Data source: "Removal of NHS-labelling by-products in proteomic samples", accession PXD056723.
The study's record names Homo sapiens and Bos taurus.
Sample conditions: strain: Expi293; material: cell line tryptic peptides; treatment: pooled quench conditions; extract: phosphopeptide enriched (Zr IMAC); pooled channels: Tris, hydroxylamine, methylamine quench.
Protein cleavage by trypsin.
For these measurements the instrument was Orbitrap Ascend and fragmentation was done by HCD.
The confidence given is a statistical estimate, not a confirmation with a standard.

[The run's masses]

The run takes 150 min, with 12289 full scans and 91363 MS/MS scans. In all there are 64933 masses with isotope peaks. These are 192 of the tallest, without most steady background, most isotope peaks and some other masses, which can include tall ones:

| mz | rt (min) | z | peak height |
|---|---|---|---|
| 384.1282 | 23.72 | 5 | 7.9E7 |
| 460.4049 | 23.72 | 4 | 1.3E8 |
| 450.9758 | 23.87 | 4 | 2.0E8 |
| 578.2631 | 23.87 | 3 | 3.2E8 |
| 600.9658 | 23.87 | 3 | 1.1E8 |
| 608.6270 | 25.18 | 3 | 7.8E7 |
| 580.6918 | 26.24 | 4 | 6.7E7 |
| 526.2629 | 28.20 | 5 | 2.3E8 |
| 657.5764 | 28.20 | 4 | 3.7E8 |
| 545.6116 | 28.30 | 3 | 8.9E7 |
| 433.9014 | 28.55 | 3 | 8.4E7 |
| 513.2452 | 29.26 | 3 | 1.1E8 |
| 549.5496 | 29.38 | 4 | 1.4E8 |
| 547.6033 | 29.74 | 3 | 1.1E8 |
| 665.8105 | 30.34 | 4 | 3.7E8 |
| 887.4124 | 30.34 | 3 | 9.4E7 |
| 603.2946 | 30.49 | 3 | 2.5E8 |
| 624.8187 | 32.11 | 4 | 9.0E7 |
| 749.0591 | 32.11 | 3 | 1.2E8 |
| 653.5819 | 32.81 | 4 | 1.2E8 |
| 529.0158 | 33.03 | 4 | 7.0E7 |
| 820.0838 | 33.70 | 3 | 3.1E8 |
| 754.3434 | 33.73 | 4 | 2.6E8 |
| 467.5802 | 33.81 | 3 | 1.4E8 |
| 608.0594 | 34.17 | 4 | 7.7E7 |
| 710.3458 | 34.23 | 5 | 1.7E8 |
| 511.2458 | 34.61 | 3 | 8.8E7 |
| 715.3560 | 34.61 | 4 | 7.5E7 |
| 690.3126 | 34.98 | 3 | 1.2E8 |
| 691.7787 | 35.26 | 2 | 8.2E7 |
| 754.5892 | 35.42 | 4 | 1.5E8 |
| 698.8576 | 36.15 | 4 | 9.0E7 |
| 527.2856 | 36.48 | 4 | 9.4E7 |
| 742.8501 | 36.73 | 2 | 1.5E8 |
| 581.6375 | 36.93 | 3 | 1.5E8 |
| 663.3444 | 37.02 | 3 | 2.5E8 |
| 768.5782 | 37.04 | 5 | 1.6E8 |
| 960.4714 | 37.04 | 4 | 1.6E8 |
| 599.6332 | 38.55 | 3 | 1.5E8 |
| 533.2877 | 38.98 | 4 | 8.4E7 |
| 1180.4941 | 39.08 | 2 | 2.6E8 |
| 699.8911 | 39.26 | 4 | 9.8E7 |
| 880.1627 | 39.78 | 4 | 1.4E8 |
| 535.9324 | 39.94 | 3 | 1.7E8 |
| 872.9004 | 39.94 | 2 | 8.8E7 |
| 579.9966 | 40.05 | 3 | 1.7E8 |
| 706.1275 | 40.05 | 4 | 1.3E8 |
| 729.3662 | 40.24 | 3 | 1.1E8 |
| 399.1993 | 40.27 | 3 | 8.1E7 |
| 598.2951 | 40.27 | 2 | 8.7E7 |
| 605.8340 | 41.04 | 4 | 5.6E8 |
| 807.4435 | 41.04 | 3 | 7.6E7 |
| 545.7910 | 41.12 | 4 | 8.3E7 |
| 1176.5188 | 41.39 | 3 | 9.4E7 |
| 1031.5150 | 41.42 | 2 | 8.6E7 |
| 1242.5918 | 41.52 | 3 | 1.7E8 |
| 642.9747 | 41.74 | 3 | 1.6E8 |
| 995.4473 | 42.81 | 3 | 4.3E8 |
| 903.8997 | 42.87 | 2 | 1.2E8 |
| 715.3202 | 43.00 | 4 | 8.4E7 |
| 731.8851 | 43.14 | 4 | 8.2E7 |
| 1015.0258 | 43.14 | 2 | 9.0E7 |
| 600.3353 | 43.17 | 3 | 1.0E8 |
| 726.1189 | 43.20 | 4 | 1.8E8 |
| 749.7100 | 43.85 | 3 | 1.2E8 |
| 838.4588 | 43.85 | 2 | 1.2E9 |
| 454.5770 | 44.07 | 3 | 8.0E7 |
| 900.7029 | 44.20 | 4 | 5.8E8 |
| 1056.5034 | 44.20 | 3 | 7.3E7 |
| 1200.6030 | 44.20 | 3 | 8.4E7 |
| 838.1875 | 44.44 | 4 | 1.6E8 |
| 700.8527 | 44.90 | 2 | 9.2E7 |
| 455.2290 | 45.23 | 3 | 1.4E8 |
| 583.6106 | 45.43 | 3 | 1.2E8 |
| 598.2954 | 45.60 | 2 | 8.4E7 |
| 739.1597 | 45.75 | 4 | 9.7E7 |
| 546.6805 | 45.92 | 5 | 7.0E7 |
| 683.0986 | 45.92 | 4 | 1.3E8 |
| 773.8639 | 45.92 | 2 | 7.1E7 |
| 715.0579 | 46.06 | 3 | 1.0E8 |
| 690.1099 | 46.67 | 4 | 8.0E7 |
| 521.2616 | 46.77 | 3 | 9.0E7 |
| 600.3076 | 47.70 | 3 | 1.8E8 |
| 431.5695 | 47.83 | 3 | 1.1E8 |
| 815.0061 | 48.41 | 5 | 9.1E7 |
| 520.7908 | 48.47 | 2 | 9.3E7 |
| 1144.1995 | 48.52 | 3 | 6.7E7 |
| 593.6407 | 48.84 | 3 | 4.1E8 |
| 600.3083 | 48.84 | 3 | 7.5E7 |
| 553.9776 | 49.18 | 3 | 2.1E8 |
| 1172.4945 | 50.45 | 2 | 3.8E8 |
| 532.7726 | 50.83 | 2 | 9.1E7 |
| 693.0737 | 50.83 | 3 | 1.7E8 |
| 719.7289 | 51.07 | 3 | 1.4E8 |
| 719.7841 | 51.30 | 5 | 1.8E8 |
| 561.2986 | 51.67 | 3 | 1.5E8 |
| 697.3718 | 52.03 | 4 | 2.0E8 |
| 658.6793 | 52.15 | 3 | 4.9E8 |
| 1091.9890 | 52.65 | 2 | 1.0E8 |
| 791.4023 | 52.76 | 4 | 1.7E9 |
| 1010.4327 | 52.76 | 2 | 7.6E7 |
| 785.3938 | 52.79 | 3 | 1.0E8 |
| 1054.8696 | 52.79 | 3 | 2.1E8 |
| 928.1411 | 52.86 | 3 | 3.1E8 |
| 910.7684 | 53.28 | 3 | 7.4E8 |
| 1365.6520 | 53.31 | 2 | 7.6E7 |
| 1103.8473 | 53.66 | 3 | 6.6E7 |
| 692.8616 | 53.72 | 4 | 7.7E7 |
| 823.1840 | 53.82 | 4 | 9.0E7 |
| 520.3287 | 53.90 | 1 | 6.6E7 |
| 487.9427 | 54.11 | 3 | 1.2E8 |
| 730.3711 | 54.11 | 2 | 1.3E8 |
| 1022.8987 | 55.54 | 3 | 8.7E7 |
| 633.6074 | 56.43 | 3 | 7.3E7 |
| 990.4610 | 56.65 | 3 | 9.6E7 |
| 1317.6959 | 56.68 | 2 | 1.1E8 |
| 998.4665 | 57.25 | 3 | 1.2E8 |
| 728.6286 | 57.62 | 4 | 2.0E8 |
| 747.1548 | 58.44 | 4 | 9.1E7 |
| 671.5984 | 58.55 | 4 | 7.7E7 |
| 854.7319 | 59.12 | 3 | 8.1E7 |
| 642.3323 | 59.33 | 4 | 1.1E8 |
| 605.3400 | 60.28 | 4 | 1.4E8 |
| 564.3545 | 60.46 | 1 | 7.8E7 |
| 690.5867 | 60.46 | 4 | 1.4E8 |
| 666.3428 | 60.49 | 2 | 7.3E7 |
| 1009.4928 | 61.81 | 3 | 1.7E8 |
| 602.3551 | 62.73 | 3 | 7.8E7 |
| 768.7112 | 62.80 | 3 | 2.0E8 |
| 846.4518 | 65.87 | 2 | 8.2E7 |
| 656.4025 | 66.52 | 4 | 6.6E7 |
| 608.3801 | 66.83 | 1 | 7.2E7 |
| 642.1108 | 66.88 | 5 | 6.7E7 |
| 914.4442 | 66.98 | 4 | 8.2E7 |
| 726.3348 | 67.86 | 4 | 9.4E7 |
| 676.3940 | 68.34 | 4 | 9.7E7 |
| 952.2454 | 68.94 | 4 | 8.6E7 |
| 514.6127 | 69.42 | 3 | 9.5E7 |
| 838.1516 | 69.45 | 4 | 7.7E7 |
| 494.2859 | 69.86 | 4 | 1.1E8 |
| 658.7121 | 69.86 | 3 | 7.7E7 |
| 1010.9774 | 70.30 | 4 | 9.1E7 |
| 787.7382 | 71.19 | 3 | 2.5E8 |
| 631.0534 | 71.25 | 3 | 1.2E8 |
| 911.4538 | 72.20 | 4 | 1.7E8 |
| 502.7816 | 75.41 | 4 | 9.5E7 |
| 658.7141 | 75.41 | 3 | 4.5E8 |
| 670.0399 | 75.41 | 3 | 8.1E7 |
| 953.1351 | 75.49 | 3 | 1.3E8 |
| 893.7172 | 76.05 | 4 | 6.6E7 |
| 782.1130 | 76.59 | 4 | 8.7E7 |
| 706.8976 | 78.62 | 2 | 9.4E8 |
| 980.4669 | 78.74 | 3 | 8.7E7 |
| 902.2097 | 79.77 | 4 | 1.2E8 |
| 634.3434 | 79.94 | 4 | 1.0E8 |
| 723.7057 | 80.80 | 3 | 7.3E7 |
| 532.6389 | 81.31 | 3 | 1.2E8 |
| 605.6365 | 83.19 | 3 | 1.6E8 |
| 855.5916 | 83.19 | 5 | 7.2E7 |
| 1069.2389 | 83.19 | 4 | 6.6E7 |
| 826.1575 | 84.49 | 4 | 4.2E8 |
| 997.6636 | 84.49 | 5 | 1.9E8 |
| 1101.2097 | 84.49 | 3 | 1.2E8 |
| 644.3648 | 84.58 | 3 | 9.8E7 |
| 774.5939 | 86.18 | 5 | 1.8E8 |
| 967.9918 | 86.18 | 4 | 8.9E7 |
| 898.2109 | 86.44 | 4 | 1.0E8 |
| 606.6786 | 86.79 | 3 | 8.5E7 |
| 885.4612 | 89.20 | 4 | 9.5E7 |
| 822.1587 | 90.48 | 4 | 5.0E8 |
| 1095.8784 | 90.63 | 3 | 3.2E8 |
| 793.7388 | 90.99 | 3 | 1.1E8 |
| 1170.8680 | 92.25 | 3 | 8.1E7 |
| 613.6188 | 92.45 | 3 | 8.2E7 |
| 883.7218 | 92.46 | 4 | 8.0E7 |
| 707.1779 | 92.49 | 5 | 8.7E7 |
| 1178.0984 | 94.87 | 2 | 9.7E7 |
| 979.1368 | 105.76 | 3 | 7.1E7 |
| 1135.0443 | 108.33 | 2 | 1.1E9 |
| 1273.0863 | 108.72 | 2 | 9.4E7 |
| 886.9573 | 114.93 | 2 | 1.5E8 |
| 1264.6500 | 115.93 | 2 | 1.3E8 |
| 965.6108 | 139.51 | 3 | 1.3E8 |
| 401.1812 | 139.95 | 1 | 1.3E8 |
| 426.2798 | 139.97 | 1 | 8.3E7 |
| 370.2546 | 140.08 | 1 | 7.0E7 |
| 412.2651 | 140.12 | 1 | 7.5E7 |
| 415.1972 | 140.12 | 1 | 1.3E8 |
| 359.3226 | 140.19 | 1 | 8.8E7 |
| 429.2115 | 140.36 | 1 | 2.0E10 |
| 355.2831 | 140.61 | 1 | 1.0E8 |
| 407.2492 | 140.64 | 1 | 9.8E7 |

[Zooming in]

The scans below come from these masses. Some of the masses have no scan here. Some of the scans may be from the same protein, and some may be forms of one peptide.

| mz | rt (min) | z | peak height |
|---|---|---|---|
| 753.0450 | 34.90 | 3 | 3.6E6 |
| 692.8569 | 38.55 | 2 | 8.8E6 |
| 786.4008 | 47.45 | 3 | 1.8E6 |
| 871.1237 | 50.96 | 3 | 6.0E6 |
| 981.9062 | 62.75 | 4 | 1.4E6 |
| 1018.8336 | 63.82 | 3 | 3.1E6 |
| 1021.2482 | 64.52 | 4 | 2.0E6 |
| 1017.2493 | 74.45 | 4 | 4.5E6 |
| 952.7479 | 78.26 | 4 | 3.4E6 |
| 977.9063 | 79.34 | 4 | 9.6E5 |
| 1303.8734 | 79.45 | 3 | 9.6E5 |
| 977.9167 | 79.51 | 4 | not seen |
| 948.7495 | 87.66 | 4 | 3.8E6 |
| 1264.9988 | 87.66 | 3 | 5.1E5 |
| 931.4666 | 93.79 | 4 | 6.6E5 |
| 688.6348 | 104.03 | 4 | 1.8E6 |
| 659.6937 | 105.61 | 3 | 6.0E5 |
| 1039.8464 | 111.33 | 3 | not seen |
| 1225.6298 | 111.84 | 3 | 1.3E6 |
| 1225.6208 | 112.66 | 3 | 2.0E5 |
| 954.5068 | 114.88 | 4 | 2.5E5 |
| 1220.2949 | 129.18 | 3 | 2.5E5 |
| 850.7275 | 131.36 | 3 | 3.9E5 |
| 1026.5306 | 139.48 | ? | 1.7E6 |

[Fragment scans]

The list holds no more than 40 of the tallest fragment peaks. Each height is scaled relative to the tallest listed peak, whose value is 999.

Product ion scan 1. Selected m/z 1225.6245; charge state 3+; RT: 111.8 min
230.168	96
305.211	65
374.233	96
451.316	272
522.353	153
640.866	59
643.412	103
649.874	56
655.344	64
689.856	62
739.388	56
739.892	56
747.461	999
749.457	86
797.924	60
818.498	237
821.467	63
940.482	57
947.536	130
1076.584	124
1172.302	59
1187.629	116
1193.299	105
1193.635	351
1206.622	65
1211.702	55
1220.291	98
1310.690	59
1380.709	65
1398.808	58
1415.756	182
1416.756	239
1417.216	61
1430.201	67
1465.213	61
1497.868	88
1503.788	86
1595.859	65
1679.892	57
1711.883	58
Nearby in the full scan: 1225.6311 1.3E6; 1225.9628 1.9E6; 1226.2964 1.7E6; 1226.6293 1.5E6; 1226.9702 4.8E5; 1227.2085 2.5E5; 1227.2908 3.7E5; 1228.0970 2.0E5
Ions assigned:
451.316: y1
522.353: y2
747.461: y4
374.233: y4++
818.498: y5
947.536: y6
1076.584: y7
1415.756: y10
940.482: b5
655.344: b9++
797.924: b12++
643.412: b3-H3PO4
1211.702: b9-H3PO4
649.874: b10-H3PO4++
689.856: b10-H2O++
739.388: b11-H2O++
305.211: whole tag
739.892: b11-H2O++ isotope
1416.756: y10 isotope
Proposed sequence: [+304.2071]-RLS[+79.9663]AQGQAISVVGSLSSM[+15.9949]SPLEEEAPQAK[+304.2071] [85%]
From: Symplekin (SYMPK, Q92797)

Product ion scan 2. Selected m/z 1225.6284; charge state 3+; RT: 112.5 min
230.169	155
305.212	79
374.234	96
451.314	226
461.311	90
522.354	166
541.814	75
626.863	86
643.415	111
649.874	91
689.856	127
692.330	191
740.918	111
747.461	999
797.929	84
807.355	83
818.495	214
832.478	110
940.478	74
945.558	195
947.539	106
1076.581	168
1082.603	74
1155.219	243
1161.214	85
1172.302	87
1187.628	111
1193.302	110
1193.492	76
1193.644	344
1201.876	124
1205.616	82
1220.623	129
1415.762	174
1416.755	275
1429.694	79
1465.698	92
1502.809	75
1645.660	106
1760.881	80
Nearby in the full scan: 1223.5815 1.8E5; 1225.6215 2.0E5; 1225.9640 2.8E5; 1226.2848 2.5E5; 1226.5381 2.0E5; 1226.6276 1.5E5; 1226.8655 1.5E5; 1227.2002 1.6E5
Ions assigned:
451.314: y1
522.354: y2
747.461: y4
374.234: y4++
818.495: y5
947.539: y6
1076.581: y7
1205.616: y8
1415.762: y10
1502.809: y11
461.311: b1
940.478: b5
797.929: b12++
1187.628: y8-H2O
643.415: b3-H3PO4
649.874: b10-H3PO4++
689.856: b10-H2O++
305.212: whole tag
1416.755: y10 isotope
Proposed sequence: [+304.2071]-RLS[+79.9663]AQGQAISVVGSLSSM[+15.9949]SPLEEEAPQAK[+304.2071] [50%]; else [+304.2071]-RLSAQGQAIS[+79.9663]VVGSLSSM[+15.9949]SPLEEEAPQAK[+304.2071] [45%]
These differ only in where the modification sits.
From: Symplekin (SYMPK, Q92797)

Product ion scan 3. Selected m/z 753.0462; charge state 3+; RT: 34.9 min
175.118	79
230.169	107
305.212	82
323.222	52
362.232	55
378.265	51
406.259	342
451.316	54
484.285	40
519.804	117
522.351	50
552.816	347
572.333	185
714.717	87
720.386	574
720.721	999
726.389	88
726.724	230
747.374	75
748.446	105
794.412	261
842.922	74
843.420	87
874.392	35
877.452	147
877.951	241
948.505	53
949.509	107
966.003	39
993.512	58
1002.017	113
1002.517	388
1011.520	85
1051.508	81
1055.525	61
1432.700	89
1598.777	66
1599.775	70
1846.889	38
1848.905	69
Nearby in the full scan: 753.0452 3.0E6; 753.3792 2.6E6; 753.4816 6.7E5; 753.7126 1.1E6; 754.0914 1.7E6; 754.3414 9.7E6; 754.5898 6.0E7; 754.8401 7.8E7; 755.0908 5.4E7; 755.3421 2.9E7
Ions assigned:
451.316: y1
522.351: y2
748.446: y4
552.816: y7++
794.412: y12++
406.259: b1
877.452: y14-H3PO4++
572.333: b3-H3PO4
1055.525: b8-H3PO4
378.265: a1
720.386: parent-H3PO4+++
747.374: parent-NH3+++
305.212: whole tag
720.721: parent-H3PO4+++ isotope
877.951: y14-H3PO4++ isotope
Proposed sequence: [+304.2071]-TPS[+79.9663]PAAEDAREPEAK[+304.2071] [90%]
From: Symplekin (SYMPK, Q92797)

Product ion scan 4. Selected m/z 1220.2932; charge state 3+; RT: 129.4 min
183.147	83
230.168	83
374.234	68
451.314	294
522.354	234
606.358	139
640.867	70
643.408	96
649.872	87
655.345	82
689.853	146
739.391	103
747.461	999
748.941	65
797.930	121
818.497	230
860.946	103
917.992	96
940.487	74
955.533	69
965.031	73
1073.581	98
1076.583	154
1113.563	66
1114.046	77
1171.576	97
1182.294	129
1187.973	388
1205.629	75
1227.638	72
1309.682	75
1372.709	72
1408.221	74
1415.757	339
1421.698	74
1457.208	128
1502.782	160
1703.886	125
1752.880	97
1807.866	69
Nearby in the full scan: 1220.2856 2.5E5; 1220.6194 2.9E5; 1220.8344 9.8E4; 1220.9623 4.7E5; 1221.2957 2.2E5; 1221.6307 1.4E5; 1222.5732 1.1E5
Compared with scan 1, the neutral mass is about 15.99 Da lighter. The peaks in common include that scan's b12++, y1, y2, y4, y4++, y5, y7 and y10.
Ions assigned:
451.314: y1
522.354: y2
747.461: y4
374.234: y4++
818.497: y5
1076.583: y7
1205.629: y8
1415.757: y10
1502.782: y11
940.487: b5
1309.682: b9
655.345: b9++
797.930: b12++
1227.638: b21++
643.408: b3-H3PO4
606.358: b9-H3PO4++
649.872: b10-H3PO4++
689.853: b10-H2O++
739.391: b11-H2O++
748.941: b12-H3PO4++
917.992: b15-NH3++
1073.581: b19-H3PO4++
1113.563: b19-H2O++
1114.046: b19-NH3++
Proposed sequence: [+304.2071]-RLS[+79.9663]AQGQAISVVGSLSSMSPLEEEAPQAK[+304.2071] [99%]
From: Symplekin (SYMPK, Q92797)

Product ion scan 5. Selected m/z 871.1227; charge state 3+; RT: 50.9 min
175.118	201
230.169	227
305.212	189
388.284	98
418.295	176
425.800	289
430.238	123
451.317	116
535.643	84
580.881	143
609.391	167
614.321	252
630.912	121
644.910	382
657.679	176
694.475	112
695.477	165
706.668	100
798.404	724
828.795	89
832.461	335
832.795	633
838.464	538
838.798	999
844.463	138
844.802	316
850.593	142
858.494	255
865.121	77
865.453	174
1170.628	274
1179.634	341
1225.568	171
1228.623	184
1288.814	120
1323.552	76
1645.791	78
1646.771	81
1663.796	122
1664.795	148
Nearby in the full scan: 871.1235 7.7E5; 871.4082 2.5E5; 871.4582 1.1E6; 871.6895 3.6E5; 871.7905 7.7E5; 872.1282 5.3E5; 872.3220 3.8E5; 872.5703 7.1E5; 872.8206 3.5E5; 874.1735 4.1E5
Ions assigned:
175.118: y1
430.238: y4
614.321: y6
798.404: y8
1323.552: y13
418.295: b1
850.593: b2
425.800: b2++
580.881: b6++
609.391: b7++
1288.814: b8
644.910: b8++
1225.568: y13-H3PO4
1663.796: y19-H3PO4
858.494: b13-H3PO4++
838.464: parent-H3PO4+++
865.121: parent-H2O+++
865.453: parent-NH3+++
305.212: whole tag
838.798: parent-H3PO4+++ isotope
1664.795: y19-H3PO4 isotope
Proposed sequence: [+304.2071]-LK[+304.2071]PGGVGAPSSSS[+79.9663]PSPSPSAR [70%]; else [+304.2071]-LK[+304.2071]PGGVGAPSSS[+79.9663]SPSPSPSAR [10%]; else [+304.2071]-LK[+304.2071]PGGVGAPSS[+79.9663]SSPSPSPSAR [5%]
These differ only in where the modification sits.
From: Symplekin (SYMPK, Q92797)

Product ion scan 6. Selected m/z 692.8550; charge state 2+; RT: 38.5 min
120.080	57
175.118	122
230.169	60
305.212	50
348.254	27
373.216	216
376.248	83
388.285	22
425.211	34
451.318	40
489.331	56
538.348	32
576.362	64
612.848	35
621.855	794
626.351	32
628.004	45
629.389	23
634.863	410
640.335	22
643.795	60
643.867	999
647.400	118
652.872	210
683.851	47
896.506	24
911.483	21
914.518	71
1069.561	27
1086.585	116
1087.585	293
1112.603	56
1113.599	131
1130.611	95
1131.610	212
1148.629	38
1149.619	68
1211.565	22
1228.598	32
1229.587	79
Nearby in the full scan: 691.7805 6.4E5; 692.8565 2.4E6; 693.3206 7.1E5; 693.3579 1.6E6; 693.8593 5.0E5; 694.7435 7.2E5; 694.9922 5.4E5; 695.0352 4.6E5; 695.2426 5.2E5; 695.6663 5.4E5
Ions assigned:
175.118: y1
373.216: y3
376.248: b1
489.331: b2
576.362: b3
647.400: b4
640.335: y6-H3PO4
911.483: y9-H3PO4
629.389: b4-H2O
914.518: b7-H3PO4
348.254: a1
643.867: parent-H3PO4++
683.851: parent-H2O++
305.212: whole tag
Proposed sequence: [+304.2071]-AISAPTS[+79.9663]PTR [90%]; else [+304.2071]-AISAPT[+79.9663]SPTR [5%]
These differ only in where the modification sits.
From: Mitochondrial dynamics protein MIEF1 (MIEF1, Q9NQG6)

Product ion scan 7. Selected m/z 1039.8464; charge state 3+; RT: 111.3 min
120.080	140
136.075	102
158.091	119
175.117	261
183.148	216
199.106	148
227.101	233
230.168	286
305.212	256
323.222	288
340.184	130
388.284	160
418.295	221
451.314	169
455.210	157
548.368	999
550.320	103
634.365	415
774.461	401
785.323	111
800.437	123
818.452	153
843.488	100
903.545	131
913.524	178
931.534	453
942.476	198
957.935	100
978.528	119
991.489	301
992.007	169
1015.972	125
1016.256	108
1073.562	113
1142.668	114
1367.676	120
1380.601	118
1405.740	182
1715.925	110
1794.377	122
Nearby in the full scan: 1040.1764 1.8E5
Ions assigned:
451.314: y1
548.368: y2
774.461: y4
418.295: b1
634.365: b3
818.452: b5
931.534: b6
843.488: y5-H3PO4
800.437: b5-H2O
913.524: b6-H2O
903.545: a6
199.106: int. EP-CO
227.101: int. EP
340.184: int. PIE
455.210: int. PIED
136.075: Y immonium
305.212: whole tag
Proposed sequence: [+304.2071]-LSEPSLPIEDSQDLYNAS[+79.9663]PEPK[+304.2071] [85%]
From: Claspin (CLSPN, Q9HAW4)

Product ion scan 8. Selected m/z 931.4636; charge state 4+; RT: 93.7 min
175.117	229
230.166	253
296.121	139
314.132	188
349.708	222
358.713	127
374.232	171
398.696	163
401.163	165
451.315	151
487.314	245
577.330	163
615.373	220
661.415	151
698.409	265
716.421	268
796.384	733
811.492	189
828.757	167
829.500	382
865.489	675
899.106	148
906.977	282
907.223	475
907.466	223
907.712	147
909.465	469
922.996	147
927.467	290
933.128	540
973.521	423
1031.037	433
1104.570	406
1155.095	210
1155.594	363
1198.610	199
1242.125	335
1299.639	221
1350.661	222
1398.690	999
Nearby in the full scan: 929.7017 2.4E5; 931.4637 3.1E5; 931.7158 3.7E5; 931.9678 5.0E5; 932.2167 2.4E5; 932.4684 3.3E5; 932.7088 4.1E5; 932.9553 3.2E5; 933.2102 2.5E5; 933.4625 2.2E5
Ions assigned:
175.117: y1
661.415: y9++
865.489: y12++
577.330: y12+++
922.996: y13++
973.521: y14++
1031.037: y15++
1104.570: y16++
1155.095: y17++
1198.610: y18++
1242.125: y19++
1299.639: y20++
1398.690: y22++
487.314: b2-H3PO4
615.373: b3-H3PO4
716.421: b4-H3PO4
796.384: b4-H2O
829.500: b5-H3PO4
909.465: b5-H2O
906.977: parent-H3PO4++++
296.121: int. PTD-H2O
314.132: int. PTD
401.163: int. PTDS
907.223: parent-H3PO4++++ isotope
907.466: parent-H3PO4++++ 2nd isotope
907.712: parent-H3PO4++++ 3rd isotope
1155.594: y17++ isotope
Proposed sequence: [+304.2071]-S[+79.9663]LQTLPTDSSTFDTDTFC[+57.0215]PPRPK[+304.2071]PVAR [99%]
From: Mitochondrial dynamics protein MIEF1 (MIEF1, Q9NQG6)

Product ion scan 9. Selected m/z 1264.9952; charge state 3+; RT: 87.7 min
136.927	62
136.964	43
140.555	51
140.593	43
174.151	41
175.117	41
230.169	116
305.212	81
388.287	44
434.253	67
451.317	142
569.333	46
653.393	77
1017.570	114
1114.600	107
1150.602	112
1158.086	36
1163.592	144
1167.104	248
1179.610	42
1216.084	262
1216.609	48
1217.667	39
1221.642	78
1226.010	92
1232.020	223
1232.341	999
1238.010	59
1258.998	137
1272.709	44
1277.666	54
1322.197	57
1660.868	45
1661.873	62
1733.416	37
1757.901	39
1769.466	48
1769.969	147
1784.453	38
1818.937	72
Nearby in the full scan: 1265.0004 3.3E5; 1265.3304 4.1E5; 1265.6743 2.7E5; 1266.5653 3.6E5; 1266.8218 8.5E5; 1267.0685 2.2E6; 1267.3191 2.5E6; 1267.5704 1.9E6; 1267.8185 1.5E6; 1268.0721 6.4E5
Ions assigned:
451.317: y1
653.393: y3
1150.602: y8
1221.642: y9
1660.868: y13
434.253: b1
1017.570: b14-H3PO4++
1277.666: b18-NH3++
1272.709: b19-H3PO4++
1232.020: parent-H3PO4+++
1258.998: parent-NH3+++
305.212: whole tag
1661.873: y13 isotope
Proposed sequence: [+304.2071]-ETAAGGLTLK[+304.2071]EERS[+79.9663]PQTLAPVGEDAMK[+304.2071] isolated at M+1 [45%]; else [+304.2071]-ET[+79.9663]AAGGLTLK[+304.2071]EERSPQTLAPVGEDAMK[+304.2071] isolated at M+1 [5%]; else [+304.2071]-ETAAGGLT[+79.9663]LK[+304.2071]EERSPQTLAPVGEDAMK[+304.2071] isolated at M+1 [5%]
These differ only in where the modification sits.
From: Symplekin (SYMPK, Q92797), if the peptide is right

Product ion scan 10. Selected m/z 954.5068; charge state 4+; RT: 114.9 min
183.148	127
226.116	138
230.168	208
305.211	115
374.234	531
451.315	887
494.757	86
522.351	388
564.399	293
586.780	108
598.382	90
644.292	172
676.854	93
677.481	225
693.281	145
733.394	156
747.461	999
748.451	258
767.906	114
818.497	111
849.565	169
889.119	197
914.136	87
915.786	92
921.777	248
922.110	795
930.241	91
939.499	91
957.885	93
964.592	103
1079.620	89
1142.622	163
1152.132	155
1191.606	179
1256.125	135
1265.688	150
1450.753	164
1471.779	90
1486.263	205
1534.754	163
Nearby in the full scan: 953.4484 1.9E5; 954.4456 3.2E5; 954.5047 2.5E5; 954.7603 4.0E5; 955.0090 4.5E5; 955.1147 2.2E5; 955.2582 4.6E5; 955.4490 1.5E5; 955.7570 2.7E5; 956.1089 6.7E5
Ions assigned:
451.315: y1
522.351: y2
747.461: y4
374.234: y4++
818.497: y5
676.854: b9++
733.394: b10++
1534.754: b26++
767.906: b11-H2O++
1191.606: b20-H2O++
226.116: int. PQ
305.211: whole tag
Proposed sequence: [+304.2071]-RRLS[+79.9663]AQGQAISVVGSLSSMSPLEEEAPQAK[+304.2071] [35%]; else [+304.2071]-RRLSAQGQAISVVGSLSSMS[+79.9663]PLEEEAPQAK[+304.2071] [15%]
These differ only in where the modification sits.
From: Symplekin (SYMPK, Q92797), if the peptide is right

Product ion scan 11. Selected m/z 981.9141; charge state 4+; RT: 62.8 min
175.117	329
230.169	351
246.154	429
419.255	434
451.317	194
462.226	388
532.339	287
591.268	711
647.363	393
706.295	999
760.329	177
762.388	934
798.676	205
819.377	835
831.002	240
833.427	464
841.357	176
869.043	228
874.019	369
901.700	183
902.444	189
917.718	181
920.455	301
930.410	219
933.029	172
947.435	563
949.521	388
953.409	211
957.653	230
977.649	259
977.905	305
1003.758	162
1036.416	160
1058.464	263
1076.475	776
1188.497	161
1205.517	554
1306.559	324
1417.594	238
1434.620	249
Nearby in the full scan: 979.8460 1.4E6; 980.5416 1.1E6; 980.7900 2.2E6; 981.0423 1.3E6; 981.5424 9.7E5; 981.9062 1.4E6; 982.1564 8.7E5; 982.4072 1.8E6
Ions assigned:
175.117: y1
246.154: y2
462.226: y4
591.268: y5
706.295: y6
819.377: y7
947.435: y8
1076.475: y9
1205.517: y10
1306.559: y11
1434.620: y12
419.255: b1
532.339: b2
647.363: b3
762.388: b4
833.427: b5
920.455: b6
831.002: b18+++
930.410: y8-NH3
1058.464: y9-H2O
1417.594: y12-NH3
902.444: b6-H2O
977.649: parent-NH3++++
977.905: parent-NH3++++ isotope
Proposed sequence: [+304.2071]-NIDDASQM[+15.9949]DLFHRDS[+79.9663]DDDQTEEQLDESEAR [90%]; else [+304.2071]-NIDDAS[+79.9663]QM[+15.9949]DLFHRDSDDDQTEEQLDESEAR [10%]
These differ only in where the modification sits.
From: Claspin (CLSPN, Q9HAW4)

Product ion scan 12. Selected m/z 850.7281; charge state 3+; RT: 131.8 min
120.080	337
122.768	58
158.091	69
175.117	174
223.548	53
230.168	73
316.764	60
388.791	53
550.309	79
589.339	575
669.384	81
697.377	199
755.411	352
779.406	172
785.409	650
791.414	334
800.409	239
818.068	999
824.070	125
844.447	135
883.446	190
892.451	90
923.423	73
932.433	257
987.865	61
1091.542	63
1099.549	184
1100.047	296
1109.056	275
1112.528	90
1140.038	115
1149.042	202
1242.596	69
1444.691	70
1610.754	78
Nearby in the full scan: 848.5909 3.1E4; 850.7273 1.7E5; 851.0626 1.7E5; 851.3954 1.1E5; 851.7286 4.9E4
Ions assigned:
175.117: y1
589.339: y5
550.309: b3
697.377: b4
844.447: b5
158.091: y1-NH3
755.411: y7-H3PO4
800.409: b13-H3PO4++
932.433: b15-H3PO4++
669.384: a4
818.068: parent-H3PO4+++
120.080: F immonium
Proposed sequence: [+304.2071]-GTSFFPTAGGFRS[+79.9663]PS[+79.9663]PGLFR [85%]
From: Claspin (CLSPN, Q9HAW4)

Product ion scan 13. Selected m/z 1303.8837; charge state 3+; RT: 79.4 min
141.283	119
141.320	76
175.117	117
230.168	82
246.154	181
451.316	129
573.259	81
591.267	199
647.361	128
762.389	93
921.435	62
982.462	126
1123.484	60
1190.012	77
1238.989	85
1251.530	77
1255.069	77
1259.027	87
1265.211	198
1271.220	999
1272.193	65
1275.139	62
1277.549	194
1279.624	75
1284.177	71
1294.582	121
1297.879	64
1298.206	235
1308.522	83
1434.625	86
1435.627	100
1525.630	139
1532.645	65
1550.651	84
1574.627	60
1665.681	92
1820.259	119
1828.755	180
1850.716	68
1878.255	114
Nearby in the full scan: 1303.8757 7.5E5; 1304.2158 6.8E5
Ions assigned:
175.117: y1
246.154: y2
591.267: y5
1434.625: y12
647.361: b3
762.389: b4
1294.582: b9
573.259: y5-H2O
1259.027: y21-H3PO4++
1277.549: b9-NH3
1435.627: y12 isotope
Proposed sequence: [+304.2071]-NIDDASQMDLFHRDS[+79.9663]DDDQTEEQLDESEAR isolated at M+1 [45%]; else [+304.2071]-NIDDASQMDLFHRDS[+79.9663]DDDQ[+0.9840]TEEQLDESEAR [5%]; else [+304.2071]-NIDDASQMDLFHRDS[+79.9663]DDDQTEEQ[+0.9840]LDESEAR [5%]
Either deamidation, or the instrument picked a heavier isotope.
From: Claspin (CLSPN, Q9HAW4), if the peptide is right

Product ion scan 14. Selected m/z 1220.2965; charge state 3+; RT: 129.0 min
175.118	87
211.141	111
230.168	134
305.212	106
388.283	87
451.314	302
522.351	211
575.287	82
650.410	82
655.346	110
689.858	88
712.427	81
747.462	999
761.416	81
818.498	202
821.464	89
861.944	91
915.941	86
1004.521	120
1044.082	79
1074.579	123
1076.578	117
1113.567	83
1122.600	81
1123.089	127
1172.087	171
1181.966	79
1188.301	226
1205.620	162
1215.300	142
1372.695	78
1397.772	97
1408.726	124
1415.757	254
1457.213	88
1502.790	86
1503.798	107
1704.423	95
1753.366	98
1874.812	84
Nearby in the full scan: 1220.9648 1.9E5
Ions assigned:
451.314: y1
522.351: y2
650.410: y3
747.462: y4
818.498: y5
1076.578: y7
1205.620: y8
1415.757: y10
1502.790: y11
821.464: b14-NH3++
1004.521: b17-H2O++
1113.567: b19-H2O++
211.141: int. PL
305.212: whole tag
1503.798: y11 isotope
Proposed sequence: [+304.2071]-RLSAQGQAISVVGSLS[+79.9663]SMSPLEEEAPQAK[+304.2071] [20%]; else [+304.2071]-RLSAQGQAISVVGSLSS[+79.9663]MSPLEEEAPQAK[+304.2071] [20%]; else [+304.2071]-RLSAQGQAISVVGSLSSMS[+79.9663]PLEEEAPQAK[+304.2071] [15%]; else [+304.2071]-RLSAQGQAISVVGS[+79.9663]LSSMSPLEEEAPQAK[+304.2071] [15%]
These differ only in where the modification sits.
From: Symplekin (SYMPK, Q92797), if the peptide is right

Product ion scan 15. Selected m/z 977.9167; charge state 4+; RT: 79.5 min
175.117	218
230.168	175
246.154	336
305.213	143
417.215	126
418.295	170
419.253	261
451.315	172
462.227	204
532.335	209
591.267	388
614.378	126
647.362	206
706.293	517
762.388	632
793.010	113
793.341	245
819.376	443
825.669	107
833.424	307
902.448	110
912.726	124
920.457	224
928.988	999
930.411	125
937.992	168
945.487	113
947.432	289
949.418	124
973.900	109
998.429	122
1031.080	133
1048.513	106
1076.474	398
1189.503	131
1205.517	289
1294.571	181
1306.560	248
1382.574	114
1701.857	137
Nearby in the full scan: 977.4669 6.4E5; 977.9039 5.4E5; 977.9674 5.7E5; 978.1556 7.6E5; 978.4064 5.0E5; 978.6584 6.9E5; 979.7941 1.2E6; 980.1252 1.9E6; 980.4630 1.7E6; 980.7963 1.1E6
Relative to scan 11, this peptide measures about 15.99 Da lighter. Shared peaks include that scan's y4, y5, y6, y7, y8, y9, y10 and y11. Shifted by that mass, divided by the ion's charge: that scan's b18+++ to 825.669.
Ions assigned:
175.117: y1
246.154: y2
462.227: y4
591.267: y5
706.293: y6
819.376: y7
947.432: y8
1076.474: y9
1205.517: y10
1306.560: y11
419.253: b1
532.335: b2
647.362: b3
762.388: b4
833.424: b5
920.457: b6
1048.513: b7
1294.571: b9
825.669: b18+++
930.411: y8-NH3
902.448: b6-H2O
305.213: whole tag
Proposed sequence: [+304.2071]-NIDDASQMDLFHRDS[+79.9663]DDDQTEEQLDESEAR [85%]
From: Claspin (CLSPN, Q9HAW4)

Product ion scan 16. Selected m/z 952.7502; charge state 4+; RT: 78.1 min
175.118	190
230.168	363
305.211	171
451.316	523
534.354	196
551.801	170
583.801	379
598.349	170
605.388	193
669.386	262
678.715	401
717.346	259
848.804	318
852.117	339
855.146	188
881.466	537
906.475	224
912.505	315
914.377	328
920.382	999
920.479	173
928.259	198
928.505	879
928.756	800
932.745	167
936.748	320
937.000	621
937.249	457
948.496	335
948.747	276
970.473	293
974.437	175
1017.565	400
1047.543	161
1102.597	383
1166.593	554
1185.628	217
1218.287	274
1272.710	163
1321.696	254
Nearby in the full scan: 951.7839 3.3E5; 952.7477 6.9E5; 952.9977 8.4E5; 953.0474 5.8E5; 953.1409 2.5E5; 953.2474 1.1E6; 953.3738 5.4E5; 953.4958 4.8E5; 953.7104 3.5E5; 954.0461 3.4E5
Ions assigned:
451.316: y1
598.349: y2
669.386: y3
970.473: y6
1166.593: y8
583.801: y8++
1321.696: b19++
881.466: b19+++
534.354: y2-CH4SO
605.388: y3-CH4SO
906.475: y6-CH4SO
1102.597: y8-CH4SO
551.801: y8-CH4SO++
1017.565: b14-H3PO4++
1272.710: b19-H3PO4++
928.259: parent-H3PO4++++
936.748: parent-CH4SO++++
948.496: parent-NH3++++
305.211: whole tag
937.000: parent-CH4SO++++ isotope
937.249: parent-CH4SO++++ 2nd isotope
948.747: parent-NH3++++ isotope
Proposed sequence: [+304.2071]-ET[+79.9663]AAGGLTLK[+304.2071]EERSPQTLAPVGEDAM[+15.9949]K[+304.2071] [45%]; else [+304.2071]-ETAAGGLTLK[+304.2071]EERS[+79.9663]PQTLAPVGEDAM[+15.9949]K[+304.2071] [10%]
These differ only in where the modification sits.
From: Symplekin (SYMPK, Q92797), if the peptide is right

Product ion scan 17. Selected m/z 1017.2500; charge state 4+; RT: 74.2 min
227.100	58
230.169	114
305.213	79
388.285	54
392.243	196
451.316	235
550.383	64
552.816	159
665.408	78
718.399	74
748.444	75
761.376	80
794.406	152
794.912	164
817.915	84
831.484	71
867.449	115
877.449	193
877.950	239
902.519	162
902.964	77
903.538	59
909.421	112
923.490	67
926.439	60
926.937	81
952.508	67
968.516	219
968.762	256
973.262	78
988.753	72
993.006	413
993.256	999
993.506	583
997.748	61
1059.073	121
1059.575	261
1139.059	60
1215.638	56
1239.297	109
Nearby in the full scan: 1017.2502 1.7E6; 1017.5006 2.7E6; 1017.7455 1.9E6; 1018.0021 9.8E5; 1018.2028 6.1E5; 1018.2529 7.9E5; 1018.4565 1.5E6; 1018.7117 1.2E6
Compared with scan 3, the neutral mass is about 1808.85 Da heavier. Shared peaks include scan 3's y1, y4, y7++ and y12++.
Ions assigned:
451.316: y1
748.444: y4
552.816: y7++
794.406: y12++
926.439: y14++
392.243: b1
718.399: b4
831.484: b5
902.519: b6
877.449: y14-H3PO4++
1059.073: b15-H3PO4++
305.213: whole tag
794.912: y12++ isotope
877.950: y14-H3PO4++ isotope
926.937: y14++ isotope
1059.575: b15-H3PO4++ isotope
Proposed sequence: [+304.2071]-SPQTLAPVGEDAMK[+304.2071]T[+79.9663]PS[+79.9663]PAAEDAREPEAK[+304.2071] [90%]
From: Symplekin (SYMPK, Q92797)

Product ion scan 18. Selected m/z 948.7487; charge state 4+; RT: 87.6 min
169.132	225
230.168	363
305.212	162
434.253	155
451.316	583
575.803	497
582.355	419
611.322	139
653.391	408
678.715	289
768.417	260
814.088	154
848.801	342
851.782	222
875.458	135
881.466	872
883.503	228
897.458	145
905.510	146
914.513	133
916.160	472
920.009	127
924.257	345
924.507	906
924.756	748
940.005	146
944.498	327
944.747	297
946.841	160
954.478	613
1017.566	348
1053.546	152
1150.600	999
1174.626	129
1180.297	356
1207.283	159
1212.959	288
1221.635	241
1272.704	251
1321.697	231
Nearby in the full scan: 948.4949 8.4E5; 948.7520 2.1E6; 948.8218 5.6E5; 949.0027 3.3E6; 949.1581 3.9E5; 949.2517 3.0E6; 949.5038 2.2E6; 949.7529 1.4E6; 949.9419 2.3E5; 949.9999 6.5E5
Ions assigned:
451.316: y1
582.355: y2
653.391: y3
768.417: y4
897.458: y5
954.478: y6
1053.546: y7
1150.600: y8
575.803: y8++
1221.635: y9
611.322: y9++
434.253: b1
1321.697: b19++
881.466: b19+++
946.841: b21+++
1017.566: b14-H3PO4++
1272.704: b19-H3PO4++
924.257: parent-H3PO4++++
944.498: parent-NH3++++
305.212: whole tag
924.507: parent-H3PO4++++ isotope
924.756: parent-H3PO4++++ 2nd isotope
944.747: parent-NH3++++ isotope
Proposed sequence: [+304.2071]-ET[+79.9663]AAGGLTLK[+304.2071]EERSPQTLAPVGEDAMK[+304.2071] [75%]; else [+304.2071]-ETAAGGLTLK[+304.2071]EERS[+79.9663]PQTLAPVGEDAMK[+304.2071] [15%]
These differ only in where the modification sits.
From: Symplekin (SYMPK, Q92797)

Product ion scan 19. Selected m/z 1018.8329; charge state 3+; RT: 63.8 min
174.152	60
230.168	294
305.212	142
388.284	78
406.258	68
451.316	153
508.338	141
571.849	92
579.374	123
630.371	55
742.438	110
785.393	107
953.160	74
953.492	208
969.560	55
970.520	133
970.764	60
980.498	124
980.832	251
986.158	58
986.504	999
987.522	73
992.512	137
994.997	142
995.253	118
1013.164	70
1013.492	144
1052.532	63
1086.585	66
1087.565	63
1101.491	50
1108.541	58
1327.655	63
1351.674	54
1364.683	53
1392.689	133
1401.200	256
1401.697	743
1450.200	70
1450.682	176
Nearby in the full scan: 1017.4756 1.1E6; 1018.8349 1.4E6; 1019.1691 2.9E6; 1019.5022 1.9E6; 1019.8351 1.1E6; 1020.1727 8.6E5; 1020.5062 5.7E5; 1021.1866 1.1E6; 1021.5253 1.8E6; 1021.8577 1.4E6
Ions assigned:
451.316: y1
508.338: y2
579.374: y3
742.438: y4
969.560: y6
406.258: b1
785.393: b4
1013.164: parent-NH3+++
305.212: whole tag
1013.492: parent-NH3+++ isotope
Proposed sequence: [+304.2071]-TTYDS[+79.9663]AEEENK[+304.2071]ENLYAGK[+304.2071] [90%]
From: Claspin (CLSPN, Q9HAW4)

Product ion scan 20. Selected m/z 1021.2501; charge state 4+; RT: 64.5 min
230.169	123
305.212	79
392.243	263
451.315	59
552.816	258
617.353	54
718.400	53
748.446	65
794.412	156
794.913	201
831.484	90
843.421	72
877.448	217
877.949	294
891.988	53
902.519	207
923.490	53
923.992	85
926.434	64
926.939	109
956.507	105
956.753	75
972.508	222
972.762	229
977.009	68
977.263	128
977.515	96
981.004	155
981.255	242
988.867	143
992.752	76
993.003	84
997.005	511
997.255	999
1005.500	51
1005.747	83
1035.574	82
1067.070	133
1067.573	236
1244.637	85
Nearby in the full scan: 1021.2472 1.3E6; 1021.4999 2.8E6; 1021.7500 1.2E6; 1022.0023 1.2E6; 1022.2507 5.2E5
Compared with scan 17, this peptide measures about 16.00 Da heavier. Shared peaks include scan 17's b4, b5, b6, y1, y4, y7++, y12++ and y14++.
Ions assigned:
451.315: y1
748.446: y4
552.816: y7++
794.412: y12++
926.434: y14++
392.243: b1
617.353: b3
718.400: b4
831.484: b5
902.519: b6
877.448: y14-H3PO4++
1067.070: b15-H3PO4++
305.212: whole tag
794.913: y12++ isotope
877.949: y14-H3PO4++ isotope
926.939: y14++ isotope
1067.573: b15-H3PO4++ isotope
Proposed sequence: [+304.2071]-SPQTLAPVGEDAM[+15.9949]K[+304.2071]T[+79.9663]PS[+79.9663]PAAEDAREPEAK[+304.2071] [90%]
From: Symplekin (SYMPK, Q92797)

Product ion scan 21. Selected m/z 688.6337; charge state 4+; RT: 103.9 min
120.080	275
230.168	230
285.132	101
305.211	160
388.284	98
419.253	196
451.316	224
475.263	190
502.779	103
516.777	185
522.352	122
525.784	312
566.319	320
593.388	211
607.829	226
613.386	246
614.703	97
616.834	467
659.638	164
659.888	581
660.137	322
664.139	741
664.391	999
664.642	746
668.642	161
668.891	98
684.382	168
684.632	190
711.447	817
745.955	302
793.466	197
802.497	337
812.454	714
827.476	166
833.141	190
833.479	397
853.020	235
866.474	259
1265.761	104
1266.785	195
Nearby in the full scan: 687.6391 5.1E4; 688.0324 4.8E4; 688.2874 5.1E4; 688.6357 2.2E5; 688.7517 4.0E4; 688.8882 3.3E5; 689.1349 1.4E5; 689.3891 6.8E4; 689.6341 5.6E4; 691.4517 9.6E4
Ions assigned:
451.316: y1
522.352: y2
593.388: y3
793.466: y5
613.386: y6++
711.447: y8++
419.253: b1
566.319: b2
812.454: b4
475.263: b5++
525.784: b6++
745.955: y9-H3PO4++
802.497: y10-H3PO4++
853.020: y11-H3PO4++
516.777: b6-H2O++
616.834: b8-H3PO4++
664.139: parent-H3PO4++++
684.382: parent-NH3++++
285.132: int. FH
120.080: F immonium
305.211: whole tag
664.391: parent-H3PO4++++ isotope
664.642: parent-H3PO4++++ 2nd isotope
684.632: parent-NH3++++ isotope
Proposed sequence: [+304.2071]-NFVFHTLS[+79.9663]PVK[+304.2071]AEAAK[+304.2071] [99%]
From: Claspin (CLSPN, Q9HAW4)

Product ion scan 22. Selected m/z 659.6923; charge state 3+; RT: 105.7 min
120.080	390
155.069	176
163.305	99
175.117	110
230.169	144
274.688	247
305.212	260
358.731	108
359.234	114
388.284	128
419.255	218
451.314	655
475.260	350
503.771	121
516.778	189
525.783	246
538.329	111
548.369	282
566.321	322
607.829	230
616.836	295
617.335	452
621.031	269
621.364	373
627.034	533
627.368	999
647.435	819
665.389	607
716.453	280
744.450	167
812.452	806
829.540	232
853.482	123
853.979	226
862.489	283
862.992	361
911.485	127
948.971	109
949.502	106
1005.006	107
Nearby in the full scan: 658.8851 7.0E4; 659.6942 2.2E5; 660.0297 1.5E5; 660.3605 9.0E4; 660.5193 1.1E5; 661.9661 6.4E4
Compared with scan 21, this peptide measures about 774.45 Da lighter. Recurring here: scan 21's b1, b2, b4, b5++, b6++ and y1.
Ions assigned:
451.314: y1
647.435: y3
419.255: b1
566.321: b2
665.389: b3
812.452: b4
949.502: b5
475.260: b5++
525.783: b6++
716.453: y4-H3PO4
358.731: y4-H3PO4++
829.540: y5-H3PO4
516.778: b6-H2O++
616.836: b8-H3PO4++
538.329: a2
627.034: parent-H3PO4+++
120.080: F immonium
305.212: whole tag
627.368: parent-H3PO4+++ isotope
Proposed sequence: [+304.2071]-NFVFHTLS[+79.9663]PVK[+304.2071] [99%]
From: Claspin (CLSPN, Q9HAW4)

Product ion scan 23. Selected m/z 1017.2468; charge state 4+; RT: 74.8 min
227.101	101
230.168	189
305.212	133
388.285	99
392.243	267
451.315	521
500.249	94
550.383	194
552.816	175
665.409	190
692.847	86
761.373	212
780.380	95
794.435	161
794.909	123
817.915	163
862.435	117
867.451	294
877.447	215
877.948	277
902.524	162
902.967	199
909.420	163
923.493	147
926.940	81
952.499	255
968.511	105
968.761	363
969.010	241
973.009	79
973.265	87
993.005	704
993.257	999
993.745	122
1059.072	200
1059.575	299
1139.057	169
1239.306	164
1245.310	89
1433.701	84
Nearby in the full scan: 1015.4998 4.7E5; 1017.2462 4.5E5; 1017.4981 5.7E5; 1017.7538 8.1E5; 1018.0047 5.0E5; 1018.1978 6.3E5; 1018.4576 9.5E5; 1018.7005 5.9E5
The same precursor as scan 17. The peaks in common include that scan's b1, b6, y1 and y7++.
Ions assigned:
451.315: y1
552.816: y7++
392.243: b1
902.524: b6
877.447: y14-H3PO4++
1059.072: b15-H3PO4++
305.212: whole tag
877.948: y14-H3PO4++ isotope
1059.575: b15-H3PO4++ isotope
Proposed sequence: [+304.2071]-SPQTLAPVGEDAMK[+304.2071]T[+79.9663]PS[+79.9663]PAAEDAREPEAK[+304.2071] [60%]
From: Symplekin (SYMPK, Q92797), if the peptide is right

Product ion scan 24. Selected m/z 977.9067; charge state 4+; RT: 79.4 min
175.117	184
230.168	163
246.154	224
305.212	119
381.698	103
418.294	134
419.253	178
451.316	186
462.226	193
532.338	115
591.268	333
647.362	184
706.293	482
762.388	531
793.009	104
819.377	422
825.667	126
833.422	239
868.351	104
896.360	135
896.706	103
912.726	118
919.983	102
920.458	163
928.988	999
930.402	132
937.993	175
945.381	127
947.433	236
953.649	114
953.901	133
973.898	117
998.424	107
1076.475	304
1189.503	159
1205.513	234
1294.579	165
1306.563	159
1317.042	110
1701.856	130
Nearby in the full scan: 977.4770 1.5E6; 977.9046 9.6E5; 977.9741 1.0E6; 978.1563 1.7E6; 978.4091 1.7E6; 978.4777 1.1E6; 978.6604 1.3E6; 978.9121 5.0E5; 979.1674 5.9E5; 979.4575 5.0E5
Same precursor as scan 15 and at about the same time. Recurring here: that scan's y4, y5, y6, y7, y8, y9, y10 and y11.
Ions assigned:
175.117: y1
246.154: y2
462.226: y4
591.268: y5
706.293: y6
819.377: y7
947.433: y8
1076.475: y9
1205.513: y10
1306.563: y11
419.253: b1
532.338: b2
647.362: b3
762.388: b4
833.422: b5
920.458: b6
1294.579: b9
825.667: b18+++
868.351: b19+++
930.402: y8-NH3
305.212: whole tag
Proposed sequence: [+304.2071]-NIDDASQMDLFHRDS[+79.9663]DDDQTEEQLDESEAR [95%]
From: Claspin (CLSPN, Q9HAW4)

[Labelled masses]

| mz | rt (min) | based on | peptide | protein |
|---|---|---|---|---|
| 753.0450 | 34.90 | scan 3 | [+304.2071]-TPS[+79.9663]PAAEDAREPEAK[+304.2071] | SYMPK |
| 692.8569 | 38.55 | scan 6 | [+304.2071]-AISAPTS[+79.9663]PTR (site uncertain) | MIEF1 |
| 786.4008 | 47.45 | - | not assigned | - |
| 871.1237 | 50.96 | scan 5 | [+304.2071]-LK[+304.2071]PGGVGAPSSSS[+79.9663]PSPSPSAR (site uncertain) | SYMPK |
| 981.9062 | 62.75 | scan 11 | [+304.2071]-NIDDASQM[+15.9949]DLFHRDS[+79.9663]DDDQTEEQLDESEAR (site uncertain) | CLSPN |
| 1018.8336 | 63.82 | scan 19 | [+304.2071]-TTYDS[+79.9663]AEEENK[+304.2071]ENLYAGK[+304.2071] | CLSPN |
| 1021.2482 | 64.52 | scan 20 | [+304.2071]-SPQTLAPVGEDAM[+15.9949]K[+304.2071]T[+79.9663]PS[+79.9663]PAAEDAREPEAK[+304.2071] | SYMPK |
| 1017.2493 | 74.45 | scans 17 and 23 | [+304.2071]-SPQTLAPVGEDAMK[+304.2071]T[+79.9663]PS[+79.9663]PAAEDAREPEAK[+304.2071] | SYMPK |
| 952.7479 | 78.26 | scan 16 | [+304.2071]-ET[+79.9663]AAGGLTLK[+304.2071]EERSPQTLAPVGEDAM[+15.9949]K[+304.2071] (only a guess) | SYMPK, if the peptide is right |
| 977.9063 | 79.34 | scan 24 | [+304.2071]-NIDDASQMDLFHRDS[+79.9663]DDDQTEEQLDESEAR | CLSPN |
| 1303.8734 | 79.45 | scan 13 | [+304.2071]-NIDDASQMDLFHRDS[+79.9663]DDDQTEEQLDESEAR isolated at M+1 (only a guess) | CLSPN, if the peptide is right |
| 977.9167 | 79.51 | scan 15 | [+304.2071]-NIDDASQMDLFHRDS[+79.9663]DDDQTEEQLDESEAR | CLSPN |
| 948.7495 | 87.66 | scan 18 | [+304.2071]-ET[+79.9663]AAGGLTLK[+304.2071]EERSPQTLAPVGEDAMK[+304.2071] (site uncertain) | SYMPK |
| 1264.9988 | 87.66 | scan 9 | [+304.2071]-ETAAGGLTLK[+304.2071]EERS[+79.9663]PQTLAPVGEDAMK[+304.2071] isolated at M+1 (only a guess) | SYMPK, if the peptide is right |
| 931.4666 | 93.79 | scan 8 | [+304.2071]-S[+79.9663]LQTLPTDSSTFDTDTFC[+57.0215]PPRPK[+304.2071]PVAR | MIEF1 |
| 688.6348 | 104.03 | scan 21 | [+304.2071]-NFVFHTLS[+79.9663]PVK[+304.2071]AEAAK[+304.2071] | CLSPN |
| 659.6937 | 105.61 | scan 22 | [+304.2071]-NFVFHTLS[+79.9663]PVK[+304.2071] | CLSPN |
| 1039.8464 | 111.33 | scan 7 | [+304.2071]-LSEPSLPIEDSQDLYNAS[+79.9663]PEPK[+304.2071] | CLSPN |
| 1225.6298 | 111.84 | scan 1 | [+304.2071]-RLS[+79.9663]AQGQAISVVGSLSSM[+15.9949]SPLEEEAPQAK[+304.2071] | SYMPK |
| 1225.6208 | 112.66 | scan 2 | [+304.2071]-RLS[+79.9663]AQGQAISVVGSLSSM[+15.9949]SPLEEEAPQAK[+304.2071] (site uncertain) | SYMPK |
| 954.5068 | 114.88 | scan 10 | [+304.2071]-RRLS[+79.9663]AQGQAISVVGSLSSMSPLEEEAPQAK[+304.2071] (only a guess) | SYMPK, if the peptide is right |
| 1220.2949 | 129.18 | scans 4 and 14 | [+304.2071]-RLS[+79.9663]AQGQAISVVGSLSSMSPLEEEAPQAK[+304.2071] | SYMPK |
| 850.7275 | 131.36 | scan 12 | [+304.2071]-GTSFFPTAGGFRS[+79.9663]PS[+79.9663]PGLFR | CLSPN |
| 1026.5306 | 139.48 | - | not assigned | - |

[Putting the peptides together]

- Scans 1, 2, 3, 4, 5, 17, 18 and 20: 5 peptides of Symplekin (SYMPK, Q92797). These scans cover residues 492-520, 1159-1179 and 1230-1271 of its 1274 residues. Scans 9, 10, 14, 16 and 23 may belong here too.
- Scans 6 and 8: 2 peptides of Mitochondrial dynamics protein MIEF1 (MIEF1, Q9NQG6). These scans cover residues 53-62 and 94-120 of its 463 residues.
- Scans 7, 11, 12, 15, 19, 21, 22 and 24: 6 peptides of Claspin (CLSPN, Q9HAW4). These scans cover residues 79-96, 796-815, 829-850, 1142-1171 and 1282-1297 of its 1339 residues. Scan 13 may belong here too.